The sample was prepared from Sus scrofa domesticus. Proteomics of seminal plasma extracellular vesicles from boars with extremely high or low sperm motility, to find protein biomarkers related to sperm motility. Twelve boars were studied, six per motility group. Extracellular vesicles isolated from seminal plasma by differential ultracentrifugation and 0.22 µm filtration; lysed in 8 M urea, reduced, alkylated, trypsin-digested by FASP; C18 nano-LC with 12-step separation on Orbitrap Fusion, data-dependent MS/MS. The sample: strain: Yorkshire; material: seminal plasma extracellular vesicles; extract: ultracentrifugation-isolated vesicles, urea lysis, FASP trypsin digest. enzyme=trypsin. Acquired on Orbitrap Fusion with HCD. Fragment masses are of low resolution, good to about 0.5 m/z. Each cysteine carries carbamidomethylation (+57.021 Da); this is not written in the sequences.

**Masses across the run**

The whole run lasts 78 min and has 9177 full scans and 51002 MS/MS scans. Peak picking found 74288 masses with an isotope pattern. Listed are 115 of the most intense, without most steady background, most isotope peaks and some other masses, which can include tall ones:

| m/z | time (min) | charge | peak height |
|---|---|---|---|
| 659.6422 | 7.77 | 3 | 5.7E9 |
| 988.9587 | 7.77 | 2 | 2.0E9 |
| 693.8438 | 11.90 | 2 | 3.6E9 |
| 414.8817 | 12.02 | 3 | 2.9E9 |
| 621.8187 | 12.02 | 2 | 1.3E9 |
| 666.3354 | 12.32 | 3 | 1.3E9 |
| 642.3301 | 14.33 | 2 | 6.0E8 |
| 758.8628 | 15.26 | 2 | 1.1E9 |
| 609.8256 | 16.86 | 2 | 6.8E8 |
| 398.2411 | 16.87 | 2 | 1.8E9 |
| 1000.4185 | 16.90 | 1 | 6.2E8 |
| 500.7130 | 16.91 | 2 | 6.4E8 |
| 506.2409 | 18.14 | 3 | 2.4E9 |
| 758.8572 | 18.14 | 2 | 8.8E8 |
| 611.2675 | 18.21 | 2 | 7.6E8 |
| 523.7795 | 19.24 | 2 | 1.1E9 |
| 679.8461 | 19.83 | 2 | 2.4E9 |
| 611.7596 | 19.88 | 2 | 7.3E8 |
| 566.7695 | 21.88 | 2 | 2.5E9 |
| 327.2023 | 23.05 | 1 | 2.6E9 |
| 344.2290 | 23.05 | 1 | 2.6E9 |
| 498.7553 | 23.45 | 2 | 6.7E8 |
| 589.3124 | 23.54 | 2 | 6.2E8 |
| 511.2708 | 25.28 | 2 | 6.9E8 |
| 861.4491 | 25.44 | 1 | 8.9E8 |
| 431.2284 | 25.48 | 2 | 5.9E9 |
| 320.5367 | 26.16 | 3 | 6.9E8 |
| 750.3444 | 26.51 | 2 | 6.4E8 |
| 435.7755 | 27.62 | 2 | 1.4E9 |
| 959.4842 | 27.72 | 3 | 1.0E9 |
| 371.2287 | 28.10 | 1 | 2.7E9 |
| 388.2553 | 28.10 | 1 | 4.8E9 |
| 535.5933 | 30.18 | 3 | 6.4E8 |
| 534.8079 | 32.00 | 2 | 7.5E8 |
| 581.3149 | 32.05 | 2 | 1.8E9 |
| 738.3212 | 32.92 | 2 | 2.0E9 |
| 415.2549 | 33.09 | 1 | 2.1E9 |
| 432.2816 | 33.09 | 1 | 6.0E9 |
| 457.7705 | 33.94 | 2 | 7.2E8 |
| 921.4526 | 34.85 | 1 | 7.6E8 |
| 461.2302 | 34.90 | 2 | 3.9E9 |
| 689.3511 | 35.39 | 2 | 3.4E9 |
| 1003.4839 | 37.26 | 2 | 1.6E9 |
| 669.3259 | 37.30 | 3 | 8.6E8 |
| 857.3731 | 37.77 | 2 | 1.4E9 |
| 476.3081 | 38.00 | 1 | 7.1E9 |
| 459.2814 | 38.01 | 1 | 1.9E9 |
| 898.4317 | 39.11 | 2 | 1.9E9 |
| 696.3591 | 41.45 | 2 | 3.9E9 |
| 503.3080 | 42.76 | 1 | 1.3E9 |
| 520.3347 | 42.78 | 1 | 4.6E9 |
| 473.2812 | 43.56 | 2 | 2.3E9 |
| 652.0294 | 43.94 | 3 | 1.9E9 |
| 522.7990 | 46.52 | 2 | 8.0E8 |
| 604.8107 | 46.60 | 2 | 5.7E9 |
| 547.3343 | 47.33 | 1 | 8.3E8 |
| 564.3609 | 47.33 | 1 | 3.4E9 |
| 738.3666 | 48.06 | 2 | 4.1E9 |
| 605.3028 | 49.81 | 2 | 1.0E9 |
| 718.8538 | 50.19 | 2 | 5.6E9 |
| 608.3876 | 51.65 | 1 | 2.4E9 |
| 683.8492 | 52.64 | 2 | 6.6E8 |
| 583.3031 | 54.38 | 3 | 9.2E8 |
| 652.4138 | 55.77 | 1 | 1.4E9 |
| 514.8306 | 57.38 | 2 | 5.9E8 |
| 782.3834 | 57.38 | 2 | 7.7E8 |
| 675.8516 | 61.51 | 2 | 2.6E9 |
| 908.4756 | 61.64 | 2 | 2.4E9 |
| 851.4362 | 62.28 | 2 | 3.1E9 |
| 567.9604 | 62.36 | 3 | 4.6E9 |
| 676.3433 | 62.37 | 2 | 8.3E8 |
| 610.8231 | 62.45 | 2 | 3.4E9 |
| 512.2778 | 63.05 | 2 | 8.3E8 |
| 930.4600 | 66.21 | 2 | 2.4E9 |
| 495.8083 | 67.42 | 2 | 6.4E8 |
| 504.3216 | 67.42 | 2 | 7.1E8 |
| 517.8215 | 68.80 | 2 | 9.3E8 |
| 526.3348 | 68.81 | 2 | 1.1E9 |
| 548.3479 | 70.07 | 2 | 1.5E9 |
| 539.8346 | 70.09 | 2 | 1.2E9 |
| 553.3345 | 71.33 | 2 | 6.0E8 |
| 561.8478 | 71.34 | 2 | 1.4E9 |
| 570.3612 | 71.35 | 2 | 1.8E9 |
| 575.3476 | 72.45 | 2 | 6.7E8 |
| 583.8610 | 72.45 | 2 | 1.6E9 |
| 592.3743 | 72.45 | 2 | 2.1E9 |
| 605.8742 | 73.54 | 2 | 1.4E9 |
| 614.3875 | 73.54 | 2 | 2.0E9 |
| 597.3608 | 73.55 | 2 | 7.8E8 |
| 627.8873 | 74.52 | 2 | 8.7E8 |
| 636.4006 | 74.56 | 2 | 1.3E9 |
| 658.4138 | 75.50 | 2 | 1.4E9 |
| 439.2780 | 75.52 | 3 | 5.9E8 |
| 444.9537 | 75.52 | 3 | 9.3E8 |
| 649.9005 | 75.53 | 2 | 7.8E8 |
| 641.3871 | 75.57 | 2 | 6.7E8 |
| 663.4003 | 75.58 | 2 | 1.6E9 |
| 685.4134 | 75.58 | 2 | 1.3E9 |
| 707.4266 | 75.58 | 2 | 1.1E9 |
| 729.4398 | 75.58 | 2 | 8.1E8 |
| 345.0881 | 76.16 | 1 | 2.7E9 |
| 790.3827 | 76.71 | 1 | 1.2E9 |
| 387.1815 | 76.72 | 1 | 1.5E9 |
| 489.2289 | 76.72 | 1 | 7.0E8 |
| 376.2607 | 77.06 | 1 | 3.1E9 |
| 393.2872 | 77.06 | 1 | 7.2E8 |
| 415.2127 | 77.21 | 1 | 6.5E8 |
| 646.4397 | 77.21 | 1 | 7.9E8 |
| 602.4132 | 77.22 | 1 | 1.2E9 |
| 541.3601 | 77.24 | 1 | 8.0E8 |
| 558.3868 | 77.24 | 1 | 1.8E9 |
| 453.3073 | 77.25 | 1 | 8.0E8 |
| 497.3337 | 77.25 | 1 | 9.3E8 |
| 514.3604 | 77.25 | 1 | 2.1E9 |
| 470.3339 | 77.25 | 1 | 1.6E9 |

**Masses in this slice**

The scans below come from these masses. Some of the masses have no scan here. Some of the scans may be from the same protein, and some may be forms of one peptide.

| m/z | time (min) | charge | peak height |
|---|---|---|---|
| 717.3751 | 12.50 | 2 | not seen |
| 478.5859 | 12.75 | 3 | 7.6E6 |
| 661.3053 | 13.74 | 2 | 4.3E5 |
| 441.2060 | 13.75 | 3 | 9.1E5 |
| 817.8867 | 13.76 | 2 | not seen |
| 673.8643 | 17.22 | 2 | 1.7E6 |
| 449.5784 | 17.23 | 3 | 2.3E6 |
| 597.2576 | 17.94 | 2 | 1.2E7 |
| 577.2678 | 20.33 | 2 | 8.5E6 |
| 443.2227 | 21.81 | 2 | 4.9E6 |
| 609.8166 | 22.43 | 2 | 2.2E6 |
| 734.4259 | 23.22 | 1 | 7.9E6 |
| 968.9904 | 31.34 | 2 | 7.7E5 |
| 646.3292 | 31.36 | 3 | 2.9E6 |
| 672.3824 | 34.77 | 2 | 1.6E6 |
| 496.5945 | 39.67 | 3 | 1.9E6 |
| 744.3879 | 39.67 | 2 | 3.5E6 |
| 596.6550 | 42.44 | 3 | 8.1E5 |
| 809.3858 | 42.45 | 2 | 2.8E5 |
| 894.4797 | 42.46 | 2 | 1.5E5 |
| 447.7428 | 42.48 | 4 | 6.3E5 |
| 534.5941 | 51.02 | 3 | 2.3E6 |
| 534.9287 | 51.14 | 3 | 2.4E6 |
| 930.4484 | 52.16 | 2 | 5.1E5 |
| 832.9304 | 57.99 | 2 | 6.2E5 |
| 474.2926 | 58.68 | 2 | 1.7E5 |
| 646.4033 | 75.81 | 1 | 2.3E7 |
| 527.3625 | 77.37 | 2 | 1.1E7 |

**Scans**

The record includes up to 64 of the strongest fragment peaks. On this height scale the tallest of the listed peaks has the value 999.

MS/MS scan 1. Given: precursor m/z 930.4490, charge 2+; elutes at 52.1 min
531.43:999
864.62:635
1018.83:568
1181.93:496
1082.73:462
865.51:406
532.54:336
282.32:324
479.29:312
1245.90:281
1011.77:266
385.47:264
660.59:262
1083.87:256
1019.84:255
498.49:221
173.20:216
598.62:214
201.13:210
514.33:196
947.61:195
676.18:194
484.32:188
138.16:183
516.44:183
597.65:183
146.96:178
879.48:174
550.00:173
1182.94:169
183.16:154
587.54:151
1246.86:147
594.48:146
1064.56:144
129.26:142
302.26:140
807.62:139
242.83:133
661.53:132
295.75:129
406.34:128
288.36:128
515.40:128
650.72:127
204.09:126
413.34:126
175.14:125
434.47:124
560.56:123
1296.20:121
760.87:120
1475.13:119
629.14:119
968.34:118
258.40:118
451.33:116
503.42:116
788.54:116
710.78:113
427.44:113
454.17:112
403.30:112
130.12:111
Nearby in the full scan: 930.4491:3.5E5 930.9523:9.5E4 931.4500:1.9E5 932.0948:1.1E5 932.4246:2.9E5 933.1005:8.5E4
First choice: VTVSDLYAM[Oxidation]GFEPSATR
Match confidence: 99%
Fragment assignments:
173.20 → a2
175.14 → y1
201.13 → b2
258.40 → y2-H2O
282.32 → b3-H2O
434.47 → y4
484.32 → b5-H2O
531.43 → y5
532.54 → y5 isotope
587.54 → a6
597.65 → b6-H2O
660.59 → y6
661.53 → y6 isotope
807.62 → y7
864.62 → y8
865.51 → y8 isotope
1011.77 → y9
1082.73 → y10
1083.87 → y10 isotope
1245.90 → y11
1246.86 → y11 isotope

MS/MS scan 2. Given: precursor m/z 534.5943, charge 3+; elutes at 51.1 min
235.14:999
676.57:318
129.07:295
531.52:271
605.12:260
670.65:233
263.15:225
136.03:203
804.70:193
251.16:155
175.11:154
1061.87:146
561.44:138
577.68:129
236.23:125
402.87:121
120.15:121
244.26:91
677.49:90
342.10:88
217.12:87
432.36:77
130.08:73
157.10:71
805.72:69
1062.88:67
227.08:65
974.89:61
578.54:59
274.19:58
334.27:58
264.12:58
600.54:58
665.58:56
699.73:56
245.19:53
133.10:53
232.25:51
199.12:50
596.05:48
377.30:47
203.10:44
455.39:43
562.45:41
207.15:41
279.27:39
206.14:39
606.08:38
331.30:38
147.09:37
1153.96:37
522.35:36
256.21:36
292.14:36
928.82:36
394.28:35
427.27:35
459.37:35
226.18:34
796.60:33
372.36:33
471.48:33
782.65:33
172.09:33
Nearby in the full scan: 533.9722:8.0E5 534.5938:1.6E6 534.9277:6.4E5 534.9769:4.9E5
First choice: DFMFSGLKDETVGR
Match confidence: 99%
Fragment assignments:
120.15 → imm F
175.11 → y1
217.12 → y4^2
232.25 → y2
235.14 → a2
263.15 → b2
331.30 → y3
394.28 → b3
402.87 → y7^2
432.36 → y4
459.37 → y8^2
531.52 → y10^2
561.44 → y5
562.45 → y5 isotope
605.12 → y11^2
670.65 → y12^2
676.57 → y6
677.49 → y6 isotope
804.70 → y7
805.72 → y7 isotope
1061.87 → y10
1062.88 → y10 isotope

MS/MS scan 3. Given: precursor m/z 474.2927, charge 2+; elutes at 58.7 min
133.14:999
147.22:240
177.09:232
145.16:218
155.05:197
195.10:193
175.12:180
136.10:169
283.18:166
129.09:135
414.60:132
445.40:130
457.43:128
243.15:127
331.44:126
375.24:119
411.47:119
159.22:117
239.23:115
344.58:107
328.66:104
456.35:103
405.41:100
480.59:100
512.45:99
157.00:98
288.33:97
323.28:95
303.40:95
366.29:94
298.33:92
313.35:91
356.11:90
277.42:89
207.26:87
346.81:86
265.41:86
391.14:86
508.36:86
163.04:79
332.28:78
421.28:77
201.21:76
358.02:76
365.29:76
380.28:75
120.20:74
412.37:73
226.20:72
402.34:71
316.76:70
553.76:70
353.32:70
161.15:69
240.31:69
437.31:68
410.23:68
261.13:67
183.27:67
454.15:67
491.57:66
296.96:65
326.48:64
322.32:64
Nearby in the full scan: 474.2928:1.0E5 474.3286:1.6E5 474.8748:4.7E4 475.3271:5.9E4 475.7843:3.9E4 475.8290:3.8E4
First choice: unassigned

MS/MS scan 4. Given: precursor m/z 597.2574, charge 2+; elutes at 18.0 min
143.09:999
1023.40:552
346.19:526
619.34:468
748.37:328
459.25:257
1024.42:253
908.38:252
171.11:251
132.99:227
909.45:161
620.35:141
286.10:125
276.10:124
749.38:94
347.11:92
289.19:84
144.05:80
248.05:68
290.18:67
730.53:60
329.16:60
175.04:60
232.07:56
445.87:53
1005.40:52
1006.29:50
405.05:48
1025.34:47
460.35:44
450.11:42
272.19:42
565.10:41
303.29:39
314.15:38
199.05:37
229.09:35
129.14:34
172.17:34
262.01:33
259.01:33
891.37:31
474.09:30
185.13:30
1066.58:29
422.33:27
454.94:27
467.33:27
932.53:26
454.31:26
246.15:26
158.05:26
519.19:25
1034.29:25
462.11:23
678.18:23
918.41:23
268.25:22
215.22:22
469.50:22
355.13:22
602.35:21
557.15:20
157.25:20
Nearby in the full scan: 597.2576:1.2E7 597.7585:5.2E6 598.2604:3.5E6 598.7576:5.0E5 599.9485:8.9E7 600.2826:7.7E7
First choice: GIDCECLGGGR
Match confidence: 99%
Fragment assignments:
143.09 → a2
157.25 → y1-H2O
158.05 → y1-NH3
171.11 → b2
175.04 → y1
232.07 → y2
268.25 → b3-H2O
272.19 → y3-NH3
286.10 → b3
289.19 → y3
329.16 → y4-NH3
346.19 → y4
459.25 → y5
460.35 → y5 isotope
557.15 → b5-H2O
602.35 → y6-NH3
619.34 → y6
620.35 → y6 isotope
748.37 → y7
749.38 → y7 isotope
891.37 → y8-NH3
908.38 → y8
909.45 → y8 isotope
1005.40 → y9-H2O
1023.40 → y9
1024.42 → y9 isotope

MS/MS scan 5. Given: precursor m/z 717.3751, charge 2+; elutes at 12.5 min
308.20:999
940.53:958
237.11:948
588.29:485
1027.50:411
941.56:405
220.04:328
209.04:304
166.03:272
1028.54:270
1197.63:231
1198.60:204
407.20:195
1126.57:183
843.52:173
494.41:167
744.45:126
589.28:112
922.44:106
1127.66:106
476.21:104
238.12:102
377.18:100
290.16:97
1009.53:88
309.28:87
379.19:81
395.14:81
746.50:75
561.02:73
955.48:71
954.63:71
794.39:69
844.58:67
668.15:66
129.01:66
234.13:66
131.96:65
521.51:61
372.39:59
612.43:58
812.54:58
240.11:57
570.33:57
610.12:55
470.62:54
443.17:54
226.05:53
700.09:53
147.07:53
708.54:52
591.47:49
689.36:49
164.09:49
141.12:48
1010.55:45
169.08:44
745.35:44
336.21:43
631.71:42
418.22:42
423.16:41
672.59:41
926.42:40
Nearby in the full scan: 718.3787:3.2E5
First choice: VHAVSPPGTPAGESK
Match confidence: 99%
Fragment assignments:
147.07 → y1
209.04 → a2
234.13 → y2
237.11 → b2
290.16 → b3-H2O
308.20 → b3
379.19 → a4
407.20 → b4
476.21 → b5-H2O
494.41 → b5
570.33 → y6-H2O
588.29 → y6
589.28 → y6 isotope
591.47 → b6
689.36 → y7
708.54 → precursor-H2O^2
746.50 → y8
843.52 → y9
844.58 → y9 isotope
922.44 → y10-H2O
940.53 → y10
941.56 → y10 isotope
1009.53 → y11-H2O
1027.50 → y11
1028.54 → y11 isotope
1126.57 → y12
1127.66 → y12 isotope
1197.63 → y13
1198.60 → y13 isotope

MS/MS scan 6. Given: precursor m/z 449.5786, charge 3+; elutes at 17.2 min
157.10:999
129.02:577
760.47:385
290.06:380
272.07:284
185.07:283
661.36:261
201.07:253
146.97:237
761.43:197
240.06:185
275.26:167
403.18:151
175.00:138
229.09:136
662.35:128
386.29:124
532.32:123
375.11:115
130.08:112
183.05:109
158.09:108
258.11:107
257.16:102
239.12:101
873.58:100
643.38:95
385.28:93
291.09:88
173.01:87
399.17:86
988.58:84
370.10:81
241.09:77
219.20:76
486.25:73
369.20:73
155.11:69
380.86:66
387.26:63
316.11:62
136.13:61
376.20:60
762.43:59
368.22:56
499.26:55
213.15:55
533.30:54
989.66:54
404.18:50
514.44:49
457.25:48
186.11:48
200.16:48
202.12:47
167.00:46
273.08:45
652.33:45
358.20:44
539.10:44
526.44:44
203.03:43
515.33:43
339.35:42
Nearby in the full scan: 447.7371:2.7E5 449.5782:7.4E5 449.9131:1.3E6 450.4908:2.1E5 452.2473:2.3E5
First choice: ALSSDIVEEQKK
Match confidence: 99%
Fragment assignments:
129.02 → y1-H2O
146.97 → y1
157.10 → a2
167.00 → b2-H2O
185.07 → b2
257.16 → y2-H2O
258.11 → y2-NH3
272.07 → b3
275.26 → y2
380.86 → y6^2
385.28 → y3-H2O
386.29 → y3-NH3
399.17 → b8-H2O^2
403.18 → y3
404.18 → y3 isotope
532.32 → y4
533.30 → y4 isotope
643.38 → y5-H2O
661.36 → y5
662.35 → y5 isotope
760.47 → y6
761.43 → y6 isotope
873.58 → y7
988.58 → y8
989.66 → y8 isotope

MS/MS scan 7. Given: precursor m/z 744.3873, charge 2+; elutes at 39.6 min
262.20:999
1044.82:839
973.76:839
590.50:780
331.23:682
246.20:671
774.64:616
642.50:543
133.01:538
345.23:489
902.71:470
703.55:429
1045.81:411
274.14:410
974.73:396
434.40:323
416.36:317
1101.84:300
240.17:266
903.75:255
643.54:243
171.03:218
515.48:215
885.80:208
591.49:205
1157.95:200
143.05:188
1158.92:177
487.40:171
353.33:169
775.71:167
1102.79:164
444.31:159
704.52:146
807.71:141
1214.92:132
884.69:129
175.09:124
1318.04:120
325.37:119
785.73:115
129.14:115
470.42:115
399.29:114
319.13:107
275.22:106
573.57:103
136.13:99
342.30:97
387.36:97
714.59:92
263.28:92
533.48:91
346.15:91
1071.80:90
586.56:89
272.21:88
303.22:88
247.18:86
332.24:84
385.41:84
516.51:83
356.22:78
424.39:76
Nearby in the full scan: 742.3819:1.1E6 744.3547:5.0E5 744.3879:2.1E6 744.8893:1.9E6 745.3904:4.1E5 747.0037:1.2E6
First choice: AVCLAAQAIGVGDSR
Match confidence: 99%
Fragment assignments:
262.20 → y2
303.22 → a3
331.23 → b3
416.36 → y4-H2O or a4
434.40 → y4
444.31 → b4
487.40 → y10^2 or a5
515.48 → b5
516.51 → b5 isotope
533.48 → y5
586.56 → b6
590.50 → y6
591.49 → y6 isotope
703.55 → y7
704.52 → y7 isotope
714.59 → b7
774.64 → y8
775.71 → y8 isotope
785.73 → b8
884.69 → y9-H2O
902.71 → y9
903.75 → y9 isotope
973.76 → y10
974.73 → y10 isotope
1044.82 → y11
1045.81 → y11 isotope
1157.95 → y12
1158.92 → y12 isotope

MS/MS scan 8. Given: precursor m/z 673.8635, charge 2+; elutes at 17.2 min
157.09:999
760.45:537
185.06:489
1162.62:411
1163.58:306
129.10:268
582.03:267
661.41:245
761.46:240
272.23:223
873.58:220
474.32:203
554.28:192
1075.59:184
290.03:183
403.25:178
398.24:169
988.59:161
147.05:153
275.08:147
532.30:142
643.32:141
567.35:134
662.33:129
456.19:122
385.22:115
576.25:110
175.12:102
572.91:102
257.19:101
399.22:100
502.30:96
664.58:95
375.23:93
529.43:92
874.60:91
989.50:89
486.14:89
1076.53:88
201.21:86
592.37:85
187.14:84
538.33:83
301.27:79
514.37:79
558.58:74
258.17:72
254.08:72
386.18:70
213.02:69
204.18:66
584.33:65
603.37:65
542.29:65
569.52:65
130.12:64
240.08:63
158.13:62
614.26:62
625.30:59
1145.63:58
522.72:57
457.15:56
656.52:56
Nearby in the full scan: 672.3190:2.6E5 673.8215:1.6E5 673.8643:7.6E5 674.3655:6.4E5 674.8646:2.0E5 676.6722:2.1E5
The same neutral mass as scan 6, at another charge and at about the same time. Shared peaks include that scan's b3, y1, y3, y4, y5, y6, y7 and y8.
First choice: ALSSDIVEEQKK
Match confidence: 99%
Fragment assignments:
129.10 → y1-H2O
147.05 → y1
157.09 → a2
185.06 → b2
254.08 → b3-H2O
257.19 → y2-H2O
272.23 → b3
385.22 → y3-H2O
403.25 → y3
456.19 → b5-H2O
474.32 → b5
514.37 → y4-H2O
529.43 → y9-H2O^2
532.30 → y4
538.33 → y9^2
582.03 → y10^2
643.32 → y5-H2O
661.41 → y5
662.33 → y5 isotope
760.45 → y6
761.46 → y6 isotope
873.58 → y7
874.60 → y7 isotope
988.59 → y8
989.50 → y8 isotope
1075.59 → y9
1076.53 → y9 isotope
1145.63 → y10-NH3
1162.62 → y10
1163.58 → y10 isotope

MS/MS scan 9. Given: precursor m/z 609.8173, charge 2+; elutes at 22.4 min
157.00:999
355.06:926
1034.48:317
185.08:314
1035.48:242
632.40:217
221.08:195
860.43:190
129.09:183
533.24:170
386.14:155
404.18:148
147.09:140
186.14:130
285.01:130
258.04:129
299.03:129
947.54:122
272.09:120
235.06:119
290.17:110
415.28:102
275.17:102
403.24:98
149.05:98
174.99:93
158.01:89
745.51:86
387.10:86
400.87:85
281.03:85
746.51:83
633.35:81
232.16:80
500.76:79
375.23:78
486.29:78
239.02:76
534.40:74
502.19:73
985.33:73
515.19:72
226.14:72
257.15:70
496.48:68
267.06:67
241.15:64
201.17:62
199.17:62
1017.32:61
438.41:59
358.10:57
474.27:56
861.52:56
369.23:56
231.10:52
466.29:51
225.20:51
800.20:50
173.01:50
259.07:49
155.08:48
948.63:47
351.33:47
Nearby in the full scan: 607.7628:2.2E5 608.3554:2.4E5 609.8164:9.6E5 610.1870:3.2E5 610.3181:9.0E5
Compared with scan 8, this peptide measures about 128.09 Da lighter. The peaks in common include that scan's b2, b3 and y1. Moved by the same mass: scan 8's y3 to 275.17 (y2 here), y4 to 404.18 (y3 here), y5 to 533.24 (y4 here), y6 to 632.40 (y5 here), y7 to 745.51 (y6 here).
First choice: ALSSDIVEEQK
Match confidence: 99%
Fragment assignments:
129.09 → y1-H2O
147.09 → y1
157.00 → a2
185.08 → b2
257.15 → y2-H2O
258.04 → y2-NH3
272.09 → b3
275.17 → y2
386.14 → y3-H2O
404.18 → y3
515.19 → y4-H2O
533.24 → y4
534.40 → y4 isotope
632.40 → y5
633.35 → y5 isotope
745.51 → y6
860.43 → y7
861.52 → y7 isotope
947.54 → y8
948.63 → y8 isotope
1034.48 → y9
1035.48 → y9 isotope

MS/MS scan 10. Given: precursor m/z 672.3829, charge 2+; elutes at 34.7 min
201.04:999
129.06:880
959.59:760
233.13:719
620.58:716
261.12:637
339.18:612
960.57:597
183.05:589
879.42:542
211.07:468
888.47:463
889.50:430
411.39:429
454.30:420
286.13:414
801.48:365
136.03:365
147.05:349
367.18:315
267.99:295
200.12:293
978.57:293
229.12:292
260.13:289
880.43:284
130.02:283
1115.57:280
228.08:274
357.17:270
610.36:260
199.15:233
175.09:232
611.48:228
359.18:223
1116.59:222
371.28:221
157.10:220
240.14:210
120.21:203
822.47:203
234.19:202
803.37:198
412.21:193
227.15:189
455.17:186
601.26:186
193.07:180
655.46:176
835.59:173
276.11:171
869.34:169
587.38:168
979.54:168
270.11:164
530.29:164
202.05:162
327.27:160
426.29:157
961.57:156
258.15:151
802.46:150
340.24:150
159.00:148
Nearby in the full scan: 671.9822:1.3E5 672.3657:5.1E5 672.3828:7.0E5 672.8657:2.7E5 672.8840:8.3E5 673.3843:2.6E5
First choice: EVGVASSQNLVLK
Match confidence: 99%
Fragment assignments:
129.06 → y1-H2O
147.05 → y1
201.04 → a2
211.07 → b2-H2O
229.12 → b2
258.15 → a3
260.13 → y2
286.13 → b3
357.17 → a4
359.18 → y3
367.18 → b4-H2O
454.30 → y4-H2O
801.48 → y7
802.46 → y7 isotope
888.47 → y8
959.59 → y9
960.57 → y9 isotope
1115.57 → y11
1116.59 → y11 isotope

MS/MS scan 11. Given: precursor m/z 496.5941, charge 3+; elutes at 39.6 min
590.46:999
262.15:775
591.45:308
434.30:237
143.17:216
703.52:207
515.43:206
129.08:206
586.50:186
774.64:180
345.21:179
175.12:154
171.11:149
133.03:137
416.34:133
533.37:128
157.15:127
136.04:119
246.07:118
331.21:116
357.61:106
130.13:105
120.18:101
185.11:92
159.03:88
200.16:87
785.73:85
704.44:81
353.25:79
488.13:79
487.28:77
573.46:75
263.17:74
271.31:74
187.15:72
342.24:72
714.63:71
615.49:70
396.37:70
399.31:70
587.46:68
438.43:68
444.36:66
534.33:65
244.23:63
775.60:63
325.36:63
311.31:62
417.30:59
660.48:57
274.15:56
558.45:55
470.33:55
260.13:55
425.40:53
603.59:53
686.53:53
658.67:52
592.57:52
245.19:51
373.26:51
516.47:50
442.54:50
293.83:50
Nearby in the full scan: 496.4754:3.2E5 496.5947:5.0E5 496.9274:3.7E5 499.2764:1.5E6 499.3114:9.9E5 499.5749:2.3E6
Same neutral mass as scan 7, in a different charge state and at about the same time. The peaks in common include that scan's b6, b7, y2, y4, y5, y6, y7 and y8.
First choice: AVCLAAQAIGVGDSR
Match confidence: 99%
Fragment assignments:
143.17 → a2
157.15 → y1-H2O
171.11 → b2
175.12 → y1
244.23 → y2-H2O
262.15 → y2
331.21 → b3
416.34 → y4-H2O or a4
434.30 → y4
444.36 → b4
515.43 → b5
516.47 → b5 isotope
533.37 → y5
586.50 → b6
587.46 → b6 isotope
590.46 → y6
591.45 → y6 isotope
703.52 → y7
704.44 → y7 isotope
714.63 → b7
774.64 → y8
775.60 → y8 isotope

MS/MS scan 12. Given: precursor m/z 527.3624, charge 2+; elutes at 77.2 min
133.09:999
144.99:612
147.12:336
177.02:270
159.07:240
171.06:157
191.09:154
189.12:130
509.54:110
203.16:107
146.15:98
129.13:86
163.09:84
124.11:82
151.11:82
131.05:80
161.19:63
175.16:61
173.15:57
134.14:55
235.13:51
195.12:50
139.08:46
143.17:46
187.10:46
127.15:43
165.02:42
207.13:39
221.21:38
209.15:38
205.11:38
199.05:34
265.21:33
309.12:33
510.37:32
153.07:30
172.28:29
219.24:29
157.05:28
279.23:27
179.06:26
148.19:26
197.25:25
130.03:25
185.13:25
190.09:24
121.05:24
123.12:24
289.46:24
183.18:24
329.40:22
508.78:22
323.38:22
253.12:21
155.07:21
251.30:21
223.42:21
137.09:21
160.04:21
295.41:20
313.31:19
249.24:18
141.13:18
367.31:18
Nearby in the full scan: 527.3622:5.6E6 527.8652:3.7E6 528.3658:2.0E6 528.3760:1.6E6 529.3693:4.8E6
First choice: unidentified

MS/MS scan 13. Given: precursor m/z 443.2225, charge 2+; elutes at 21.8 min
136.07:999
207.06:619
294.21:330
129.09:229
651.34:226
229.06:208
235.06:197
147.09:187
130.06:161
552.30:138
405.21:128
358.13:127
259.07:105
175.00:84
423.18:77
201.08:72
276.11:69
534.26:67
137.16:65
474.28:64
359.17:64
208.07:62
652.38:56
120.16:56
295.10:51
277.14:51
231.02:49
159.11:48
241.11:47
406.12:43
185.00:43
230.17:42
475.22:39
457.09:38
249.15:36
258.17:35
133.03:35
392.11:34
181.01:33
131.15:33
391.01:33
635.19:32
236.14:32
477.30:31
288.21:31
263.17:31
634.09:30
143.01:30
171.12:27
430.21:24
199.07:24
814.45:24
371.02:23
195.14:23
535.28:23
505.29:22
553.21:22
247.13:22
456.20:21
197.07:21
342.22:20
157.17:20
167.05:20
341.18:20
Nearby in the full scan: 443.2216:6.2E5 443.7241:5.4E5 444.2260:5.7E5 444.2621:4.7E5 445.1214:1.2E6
First choice: AYVEEFK
Match confidence: 99%
Fragment assignments:
120.16 → imm F
129.09 → y1-H2O
136.07 → imm Y
147.09 → y1
207.06 → a2
235.06 → b2
294.21 → y2
405.21 → y3-H2O
423.18 → y3
534.26 → y4-H2O
552.30 → y4
553.21 → y4 isotope
651.34 → y5
652.38 → y5 isotope
814.45 → y6

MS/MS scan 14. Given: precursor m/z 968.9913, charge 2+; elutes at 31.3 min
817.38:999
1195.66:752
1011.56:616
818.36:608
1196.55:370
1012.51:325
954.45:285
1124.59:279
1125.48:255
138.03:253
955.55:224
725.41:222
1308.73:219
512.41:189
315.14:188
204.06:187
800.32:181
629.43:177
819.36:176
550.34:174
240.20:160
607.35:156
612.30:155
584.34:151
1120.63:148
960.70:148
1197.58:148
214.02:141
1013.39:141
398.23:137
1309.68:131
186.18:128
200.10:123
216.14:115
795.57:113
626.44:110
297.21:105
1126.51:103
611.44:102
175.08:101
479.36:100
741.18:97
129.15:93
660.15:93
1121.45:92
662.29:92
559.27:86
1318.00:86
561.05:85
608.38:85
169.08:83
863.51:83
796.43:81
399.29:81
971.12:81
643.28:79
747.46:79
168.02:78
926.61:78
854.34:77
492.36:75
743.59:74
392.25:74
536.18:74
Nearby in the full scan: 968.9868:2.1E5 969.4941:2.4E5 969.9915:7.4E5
First choice: VNTEGGAIALGHPLGASGCR
Match confidence: 99%
Fragment assignments:
175.08 → y1
186.18 → a2
214.02 → b2
297.21 → b3-H2O
315.14 → b3
392.25 → y3
479.36 → y4
550.34 → y5
561.05 → b12^2
607.35 → y6
612.30 → b7-NH3
629.43 → b7
725.41 → b8-NH3
747.46 → y16^2
817.38 → y8
818.36 → y8 isotope
926.61 → b10
954.45 → y9
1011.56 → y10
1012.51 → y10 isotope
1120.63 → b12
1121.45 → b12 isotope
1124.59 → y11
1195.66 → y12
1196.55 → y12 isotope
1308.73 → y13
1309.68 → y13 isotope

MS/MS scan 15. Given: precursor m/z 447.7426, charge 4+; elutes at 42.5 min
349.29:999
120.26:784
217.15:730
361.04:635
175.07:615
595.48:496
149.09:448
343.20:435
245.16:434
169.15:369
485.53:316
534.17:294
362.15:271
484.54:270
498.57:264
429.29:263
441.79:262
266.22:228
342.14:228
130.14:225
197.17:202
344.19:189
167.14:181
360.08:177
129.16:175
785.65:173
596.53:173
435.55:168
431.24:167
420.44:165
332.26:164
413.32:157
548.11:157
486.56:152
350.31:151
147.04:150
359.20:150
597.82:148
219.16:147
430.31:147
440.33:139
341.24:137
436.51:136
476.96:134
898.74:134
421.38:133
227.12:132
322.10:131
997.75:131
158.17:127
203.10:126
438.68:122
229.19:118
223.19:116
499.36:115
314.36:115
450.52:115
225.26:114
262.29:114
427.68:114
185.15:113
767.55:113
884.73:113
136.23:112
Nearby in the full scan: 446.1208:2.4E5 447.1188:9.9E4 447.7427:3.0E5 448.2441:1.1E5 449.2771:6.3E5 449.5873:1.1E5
First choice: AGHFDKEIVPVFVSSR
Match confidence: 99%
Fragment assignments:
120.26 → imm F
129.16 → b2
158.17 → y1-NH3
175.07 → y1
245.16 → y2-NH3
262.29 → y2
266.22 → b3
332.26 → y3-NH3
349.29 → y3
350.31 → y3 isotope
413.32 → b4
548.11 → b10^2
595.48 → y5
596.53 → y5 isotope

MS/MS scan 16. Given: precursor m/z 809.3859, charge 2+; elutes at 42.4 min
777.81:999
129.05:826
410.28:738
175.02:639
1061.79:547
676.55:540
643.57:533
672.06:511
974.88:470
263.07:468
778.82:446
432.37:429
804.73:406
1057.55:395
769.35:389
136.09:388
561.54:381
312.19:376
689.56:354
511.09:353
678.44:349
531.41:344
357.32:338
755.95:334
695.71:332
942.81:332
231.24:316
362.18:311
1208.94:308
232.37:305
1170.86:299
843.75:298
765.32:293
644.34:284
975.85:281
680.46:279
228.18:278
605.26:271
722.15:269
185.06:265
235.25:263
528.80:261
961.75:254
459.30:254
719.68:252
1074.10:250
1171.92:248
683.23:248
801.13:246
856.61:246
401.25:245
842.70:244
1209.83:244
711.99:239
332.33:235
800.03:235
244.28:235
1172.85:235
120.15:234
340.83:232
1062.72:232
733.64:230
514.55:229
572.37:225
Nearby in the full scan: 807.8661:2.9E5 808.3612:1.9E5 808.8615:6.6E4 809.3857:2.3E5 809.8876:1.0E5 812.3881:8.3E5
Against scan 2, this peptide measures about 16.00 Da heavier. The peaks in common include that scan's b2, y4, y5, y6, y7, y10, y10^2 and y11^2. Shifted by that mass, divided by the ion's charge: that scan's b3 to 410.28, y12^2 to 678.44.
First choice: DFM[Oxidation]FSGLKDETVGR
Match confidence: 99%
Fragment assignments:
120.15 → imm F
235.25 → a2
263.07 → b2
410.28 → b3
432.37 → y4
531.41 → y10^2
561.54 → y5
605.26 → y11^2
676.55 → y6
678.44 → y12^2
683.23 → b6-H2O
804.73 → y7
942.81 → b8
974.88 → y9
975.85 → y9 isotope
1057.55 → b9
1061.79 → y10
1062.72 → y10 isotope
1208.94 → y11
1209.83 → y11 isotope

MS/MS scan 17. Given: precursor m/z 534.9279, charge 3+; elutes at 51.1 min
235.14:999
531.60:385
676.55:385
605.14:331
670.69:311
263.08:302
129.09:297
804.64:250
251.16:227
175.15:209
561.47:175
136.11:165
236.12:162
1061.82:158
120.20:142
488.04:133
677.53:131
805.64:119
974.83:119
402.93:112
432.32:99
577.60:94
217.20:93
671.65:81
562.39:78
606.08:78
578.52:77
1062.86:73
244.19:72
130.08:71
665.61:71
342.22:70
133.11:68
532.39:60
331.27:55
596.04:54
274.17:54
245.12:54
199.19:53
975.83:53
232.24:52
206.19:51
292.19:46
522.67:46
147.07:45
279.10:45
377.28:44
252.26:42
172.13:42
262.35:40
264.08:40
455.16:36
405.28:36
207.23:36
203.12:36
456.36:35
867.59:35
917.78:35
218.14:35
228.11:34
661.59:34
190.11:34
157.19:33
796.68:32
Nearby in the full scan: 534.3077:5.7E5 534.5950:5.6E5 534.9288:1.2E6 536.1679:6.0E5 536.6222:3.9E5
First choice: DFMFSGLKDETVGR selected as M+1
Match confidence: 99%
Fragment assignments:
120.20 → imm F
175.15 → y1
232.24 → y2
235.14 → a2
263.08 → b2
331.27 → y3
402.93 → y7^2
432.32 → y4
488.04 → y9^2
531.60 → y10^2
561.47 → y5
562.39 → y5 isotope
605.14 → y11^2
670.69 → y12^2
676.55 → y6
677.53 → y6 isotope
804.64 → y7
805.64 → y7 isotope
917.78 → y8
974.83 → y9
975.83 → y9 isotope
1061.82 → y10
1062.86 → y10 isotope

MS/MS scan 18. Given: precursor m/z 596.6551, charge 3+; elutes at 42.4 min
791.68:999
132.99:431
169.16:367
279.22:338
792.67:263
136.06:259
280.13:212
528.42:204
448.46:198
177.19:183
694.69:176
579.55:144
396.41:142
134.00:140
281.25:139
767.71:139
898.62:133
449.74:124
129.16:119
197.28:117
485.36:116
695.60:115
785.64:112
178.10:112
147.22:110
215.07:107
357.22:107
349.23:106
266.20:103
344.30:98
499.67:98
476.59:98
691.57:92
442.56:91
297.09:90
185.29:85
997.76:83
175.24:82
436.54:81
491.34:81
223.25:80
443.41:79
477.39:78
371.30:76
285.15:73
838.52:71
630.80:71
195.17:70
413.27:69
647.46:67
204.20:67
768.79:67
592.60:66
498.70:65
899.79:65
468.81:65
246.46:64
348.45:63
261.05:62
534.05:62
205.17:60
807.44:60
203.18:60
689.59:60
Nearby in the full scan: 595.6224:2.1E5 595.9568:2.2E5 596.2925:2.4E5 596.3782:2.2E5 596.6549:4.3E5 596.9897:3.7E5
The same neutral mass as scan 15, at another charge and at about the same time. Recurring here: that scan's b2, b3, b4, y1 and y3.
First choice: AGHFDKEIVPVFVSSR
Match confidence: 99%
Fragment assignments:
129.16 → b2
175.24 → y1
266.20 → b3
349.23 → y3
396.41 → y7^2 or b4-NH3
413.27 → b4
448.46 → y4
499.67 → b9^2
528.42 → b5
694.69 → y6
785.64 → b7
791.68 → y7
792.67 → y7 isotope
898.62 → b8
899.79 → b8 isotope
997.76 → b9

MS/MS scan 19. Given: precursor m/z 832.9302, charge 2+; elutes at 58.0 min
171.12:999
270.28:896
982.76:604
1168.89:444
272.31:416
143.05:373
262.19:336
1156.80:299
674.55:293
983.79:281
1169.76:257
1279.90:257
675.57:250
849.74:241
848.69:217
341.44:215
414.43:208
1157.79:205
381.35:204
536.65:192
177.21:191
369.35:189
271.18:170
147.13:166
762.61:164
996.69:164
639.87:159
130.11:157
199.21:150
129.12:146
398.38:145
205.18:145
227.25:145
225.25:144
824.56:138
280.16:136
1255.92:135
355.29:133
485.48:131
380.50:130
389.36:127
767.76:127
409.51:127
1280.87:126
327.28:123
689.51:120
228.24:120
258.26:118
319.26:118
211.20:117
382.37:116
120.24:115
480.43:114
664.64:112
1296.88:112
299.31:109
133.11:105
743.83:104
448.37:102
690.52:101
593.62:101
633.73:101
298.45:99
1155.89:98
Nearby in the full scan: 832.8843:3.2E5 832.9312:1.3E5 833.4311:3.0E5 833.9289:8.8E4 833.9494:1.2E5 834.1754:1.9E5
First choice: AVVVQWGTCQFLEK
Match confidence: 99%
Fragment assignments:
120.24 → imm F
129.12 → y1-H2O
130.11 → y1-NH3
143.05 → a2
147.13 → y1
171.12 → b2
258.26 → y2-H2O
270.28 → b3
341.44 → a4
369.35 → b4
389.36 → y3
480.43 → b5-NH3
536.65 → y4
664.64 → y5
982.76 → y8
983.79 → y8 isotope
1168.89 → y9
1169.76 → y9 isotope
1296.88 → y10

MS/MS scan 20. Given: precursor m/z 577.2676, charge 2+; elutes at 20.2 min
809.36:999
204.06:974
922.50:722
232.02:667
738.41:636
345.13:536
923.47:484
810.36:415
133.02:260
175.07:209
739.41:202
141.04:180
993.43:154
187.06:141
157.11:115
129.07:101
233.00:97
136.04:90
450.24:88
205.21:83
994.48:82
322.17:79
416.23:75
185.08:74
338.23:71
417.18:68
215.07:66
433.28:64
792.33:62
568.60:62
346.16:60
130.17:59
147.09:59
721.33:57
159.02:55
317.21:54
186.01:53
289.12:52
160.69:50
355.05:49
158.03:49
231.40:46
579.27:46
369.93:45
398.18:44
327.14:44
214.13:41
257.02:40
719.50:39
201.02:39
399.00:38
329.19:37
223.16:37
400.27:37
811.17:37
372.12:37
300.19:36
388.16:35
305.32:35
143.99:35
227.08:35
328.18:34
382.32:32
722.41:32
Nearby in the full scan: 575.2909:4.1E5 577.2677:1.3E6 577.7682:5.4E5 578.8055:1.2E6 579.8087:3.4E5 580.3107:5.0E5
First choice: CALACQQFR
Match confidence: 99%
Fragment assignments:
133.02 → a1
157.11 → y1-H2O
175.07 → y1
204.06 → a2
214.13 → b2-H2O
232.02 → b2
317.21 → a3
322.17 → y2
327.14 → b3-H2O
345.13 → b3
388.16 → a4
398.18 → b4-H2O
416.23 → b4
433.28 → y3-NH3
450.24 → y3
721.33 → y5-NH3
722.41 → y5-NH3 isotope
738.41 → y5
739.41 → y5 isotope
792.33 → y6-NH3
809.36 → y6
810.36 → y6 isotope
922.50 → y7
923.47 → y7 isotope
993.43 → y8
994.48 → y8 isotope

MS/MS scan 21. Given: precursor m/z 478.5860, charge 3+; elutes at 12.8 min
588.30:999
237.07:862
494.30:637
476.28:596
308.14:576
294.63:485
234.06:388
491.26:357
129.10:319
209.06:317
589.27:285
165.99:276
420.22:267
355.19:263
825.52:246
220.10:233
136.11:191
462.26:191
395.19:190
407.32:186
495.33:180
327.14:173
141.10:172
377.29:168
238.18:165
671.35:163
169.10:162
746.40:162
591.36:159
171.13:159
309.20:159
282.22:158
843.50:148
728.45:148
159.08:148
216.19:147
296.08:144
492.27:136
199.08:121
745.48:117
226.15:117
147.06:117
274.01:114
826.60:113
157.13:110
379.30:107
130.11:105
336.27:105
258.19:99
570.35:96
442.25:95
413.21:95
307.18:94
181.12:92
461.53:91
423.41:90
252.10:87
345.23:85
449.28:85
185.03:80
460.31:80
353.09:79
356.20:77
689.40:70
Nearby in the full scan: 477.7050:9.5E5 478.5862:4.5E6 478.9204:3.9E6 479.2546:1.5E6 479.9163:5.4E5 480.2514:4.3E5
The same neutral mass as scan 5, in a different charge state and at about the same time. The peaks in common include that scan's b5, b6, y1, y2, y6, y7, y8 and y9.
First choice: VHAVSPPGTPAGESK
Match confidence: 99%
Fragment assignments:
129.10 → y1-H2O
147.06 → y1
209.06 → a2
216.19 → y2-H2O
234.06 → y2
237.07 → b2
294.63 → y6^2
308.14 → b3
407.32 → b4
420.22 → y4
476.28 → b5-H2O
491.26 → y5
492.27 → y5 isotope
494.30 → b5
495.33 → b5 isotope
588.30 → y6
589.27 → y6 isotope
591.36 → b6
689.40 → y7
745.48 → b8
746.40 → y8
843.50 → y9

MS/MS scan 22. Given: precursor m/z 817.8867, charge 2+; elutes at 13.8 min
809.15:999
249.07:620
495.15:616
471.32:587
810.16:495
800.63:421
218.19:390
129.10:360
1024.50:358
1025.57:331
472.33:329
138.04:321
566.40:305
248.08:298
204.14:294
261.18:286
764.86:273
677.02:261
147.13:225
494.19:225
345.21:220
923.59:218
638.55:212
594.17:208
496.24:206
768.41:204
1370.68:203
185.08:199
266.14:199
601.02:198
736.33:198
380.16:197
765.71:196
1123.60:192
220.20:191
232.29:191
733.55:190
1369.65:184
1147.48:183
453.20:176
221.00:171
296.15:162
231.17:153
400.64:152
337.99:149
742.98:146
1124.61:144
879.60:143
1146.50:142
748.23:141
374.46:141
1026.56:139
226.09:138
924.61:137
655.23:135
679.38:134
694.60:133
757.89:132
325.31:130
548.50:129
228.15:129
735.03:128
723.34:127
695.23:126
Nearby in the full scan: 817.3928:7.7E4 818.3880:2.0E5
First choice: QHMDVTGEEHPLNK
Match confidence: 99%
Fragment assignments:
129.10 → y1-H2O
147.13 → y1
248.08 → b2-H2O
249.07 → b2-NH3
261.18 → y2
266.14 → b2
380.16 → b3-NH3
471.32 → y4
494.19 → b4-H2O
495.15 → b4-NH3
496.24 → b4-NH3 isotope
594.17 → b5-NH3
695.23 → b6-NH3
809.15 → precursor-H2O^2
923.59 → y8
924.61 → y8 isotope
1024.50 → y9
1123.60 → y10
1124.61 → y10 isotope
1146.50 → b10-H2O
1147.48 → b10-NH3
1369.65 → y12

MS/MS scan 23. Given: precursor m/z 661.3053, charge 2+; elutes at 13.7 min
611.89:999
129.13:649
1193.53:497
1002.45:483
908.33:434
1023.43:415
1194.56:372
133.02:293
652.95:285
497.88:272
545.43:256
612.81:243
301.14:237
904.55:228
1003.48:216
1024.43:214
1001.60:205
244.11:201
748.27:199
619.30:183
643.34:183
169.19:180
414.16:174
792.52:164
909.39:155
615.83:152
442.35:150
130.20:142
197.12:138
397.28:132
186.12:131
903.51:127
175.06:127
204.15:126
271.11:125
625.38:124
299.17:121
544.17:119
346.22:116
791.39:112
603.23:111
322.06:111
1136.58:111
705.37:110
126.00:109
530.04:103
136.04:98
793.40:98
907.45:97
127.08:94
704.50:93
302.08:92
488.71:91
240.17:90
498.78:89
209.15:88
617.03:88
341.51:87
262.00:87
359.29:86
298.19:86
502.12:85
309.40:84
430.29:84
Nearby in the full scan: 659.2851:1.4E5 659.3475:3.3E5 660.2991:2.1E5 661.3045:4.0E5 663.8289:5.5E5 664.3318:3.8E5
Against scan 4, the neutral mass is about 128.10 Da heavier. Shared peaks include scan 4's y1, y4, y6, y7, y8 and y9. Moved by the same mass: that scan's b2 to 299.17 (b3 here), b3 to 414.16 (b4 here).
First choice: KGIDCECLGGGR
Match confidence: 99%
Fragment assignments:
175.06 → y1
186.12 → b2
271.11 → y3-H2O or a3
299.17 → b3
346.22 → y4
397.28 → b4-NH3
414.16 → b4
619.30 → y6
748.27 → y7
908.33 → y8
909.39 → y8 isotope
1023.43 → y9
1024.43 → y9 isotope
1136.58 → y10
1193.53 → y11
1194.56 → y11 isotope

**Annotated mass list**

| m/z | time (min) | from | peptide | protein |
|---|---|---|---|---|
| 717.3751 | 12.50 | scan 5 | VHAVSPPGTPAGESK | PHPT1 |
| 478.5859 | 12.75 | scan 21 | VHAVSPPGTPAGESK | PHPT1 |
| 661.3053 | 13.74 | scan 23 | KGIDCECLGGGR | PHPT1 |
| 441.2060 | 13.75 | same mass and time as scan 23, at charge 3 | KGIDCECLGGGR | PHPT1 |
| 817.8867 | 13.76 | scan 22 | QHMDVTGEEHPLNK | RNPEP |
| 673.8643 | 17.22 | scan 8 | ALSSDIVEEQKK | Ribosyldihydronicotinamide dehydrogenase [quinone] (A0A8D1NHF7) |
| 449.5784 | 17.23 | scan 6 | ALSSDIVEEQKK | Ribosyldihydronicotinamide dehydrogenase [quinone] (A0A8D1NHF7) |
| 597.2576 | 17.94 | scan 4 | GIDCECLGGGR | PHPT1 |
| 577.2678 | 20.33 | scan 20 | CALACQQFR | Protein XRP2 (A0A480E0X6) |
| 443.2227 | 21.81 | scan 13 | AYVEEFK | RNPEP |
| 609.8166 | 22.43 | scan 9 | ALSSDIVEEQK | Ribosyldihydronicotinamide dehydrogenase [quinone] (A0A8D1NHF7) |
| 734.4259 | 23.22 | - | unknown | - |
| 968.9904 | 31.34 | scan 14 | VNTEGGAIALGHPLGASGCR | ACAT2 |
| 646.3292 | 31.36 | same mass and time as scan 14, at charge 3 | VNTEGGAIALGHPLGASGCR | ACAT2 |
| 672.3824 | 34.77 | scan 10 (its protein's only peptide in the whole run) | EVGVASSQNLVLK | LCN8 (rests on one peptide) |
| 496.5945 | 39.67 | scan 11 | AVCLAAQAIGVGDSR | ACAT2 |
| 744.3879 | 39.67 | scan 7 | AVCLAAQAIGVGDSR | ACAT2 |
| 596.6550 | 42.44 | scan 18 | AGHFDKEIVPVFVSSR | ACAT2 |
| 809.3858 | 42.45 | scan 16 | DFM[Oxidation]FSGLKDETVGR | Protein XRP2 (A0A480E0X6) |
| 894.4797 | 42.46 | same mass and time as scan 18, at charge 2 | AGHFDKEIVPVFVSSR | ACAT2 |
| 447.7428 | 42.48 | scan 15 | AGHFDKEIVPVFVSSR | ACAT2 |
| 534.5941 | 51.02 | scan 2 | DFMFSGLKDETVGR | Protein XRP2 (A0A480E0X6) |
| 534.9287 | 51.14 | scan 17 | DFMFSGLKDETVGR selected as M+1 | Protein XRP2 (A0A480E0X6) |
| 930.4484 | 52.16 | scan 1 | VTVSDLYAM[Oxidation]GFEPSATR | Ribosyldihydronicotinamide dehydrogenase [quinone] (A0A8D1NHF7) |
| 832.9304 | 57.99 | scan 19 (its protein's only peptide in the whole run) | AVVVQWGTCQFLEK | SPPL2A (rests on one peptide) |
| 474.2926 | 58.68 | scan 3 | unknown | - |
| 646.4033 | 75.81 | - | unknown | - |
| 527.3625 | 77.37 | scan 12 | unknown | - |

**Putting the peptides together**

- Scans 1, 6, 8 and 9: 3 peptides of Ribosyldihydronicotinamide dehydrogenase [quinone] (A0A8D1NHF7). These scans cover residues 37-53 and 80-91 of its 231 residues.
- Scans 2, 16, 17 and 20: 2 peptides of Protein XRP2 (A0A480E0X6). These scans cover residues 39-52 and 110-118 of its 350 residues.
- Scans 4, 5, 21 and 23: 3 peptides of 14 kDa phosphohistidine phosphatase (PHPT1, P59083). These scans cover residues 28-42 and 68-79 of its 126 residues.
- Scans 7, 11, 14, 15 and 18: 3 peptides of Sterol O-acyltransferase 2 (ACAT2, A0A0B8RZS7). These scans cover residues 98-112, 195-210 and 342-361 of its 397 residues.
- Scans 13 and 22: 2 peptides of Aminopeptidase B (RNPEP, A0A4X1SEH6). These scans cover residues 379-392 and 438-444 of its 648 residues.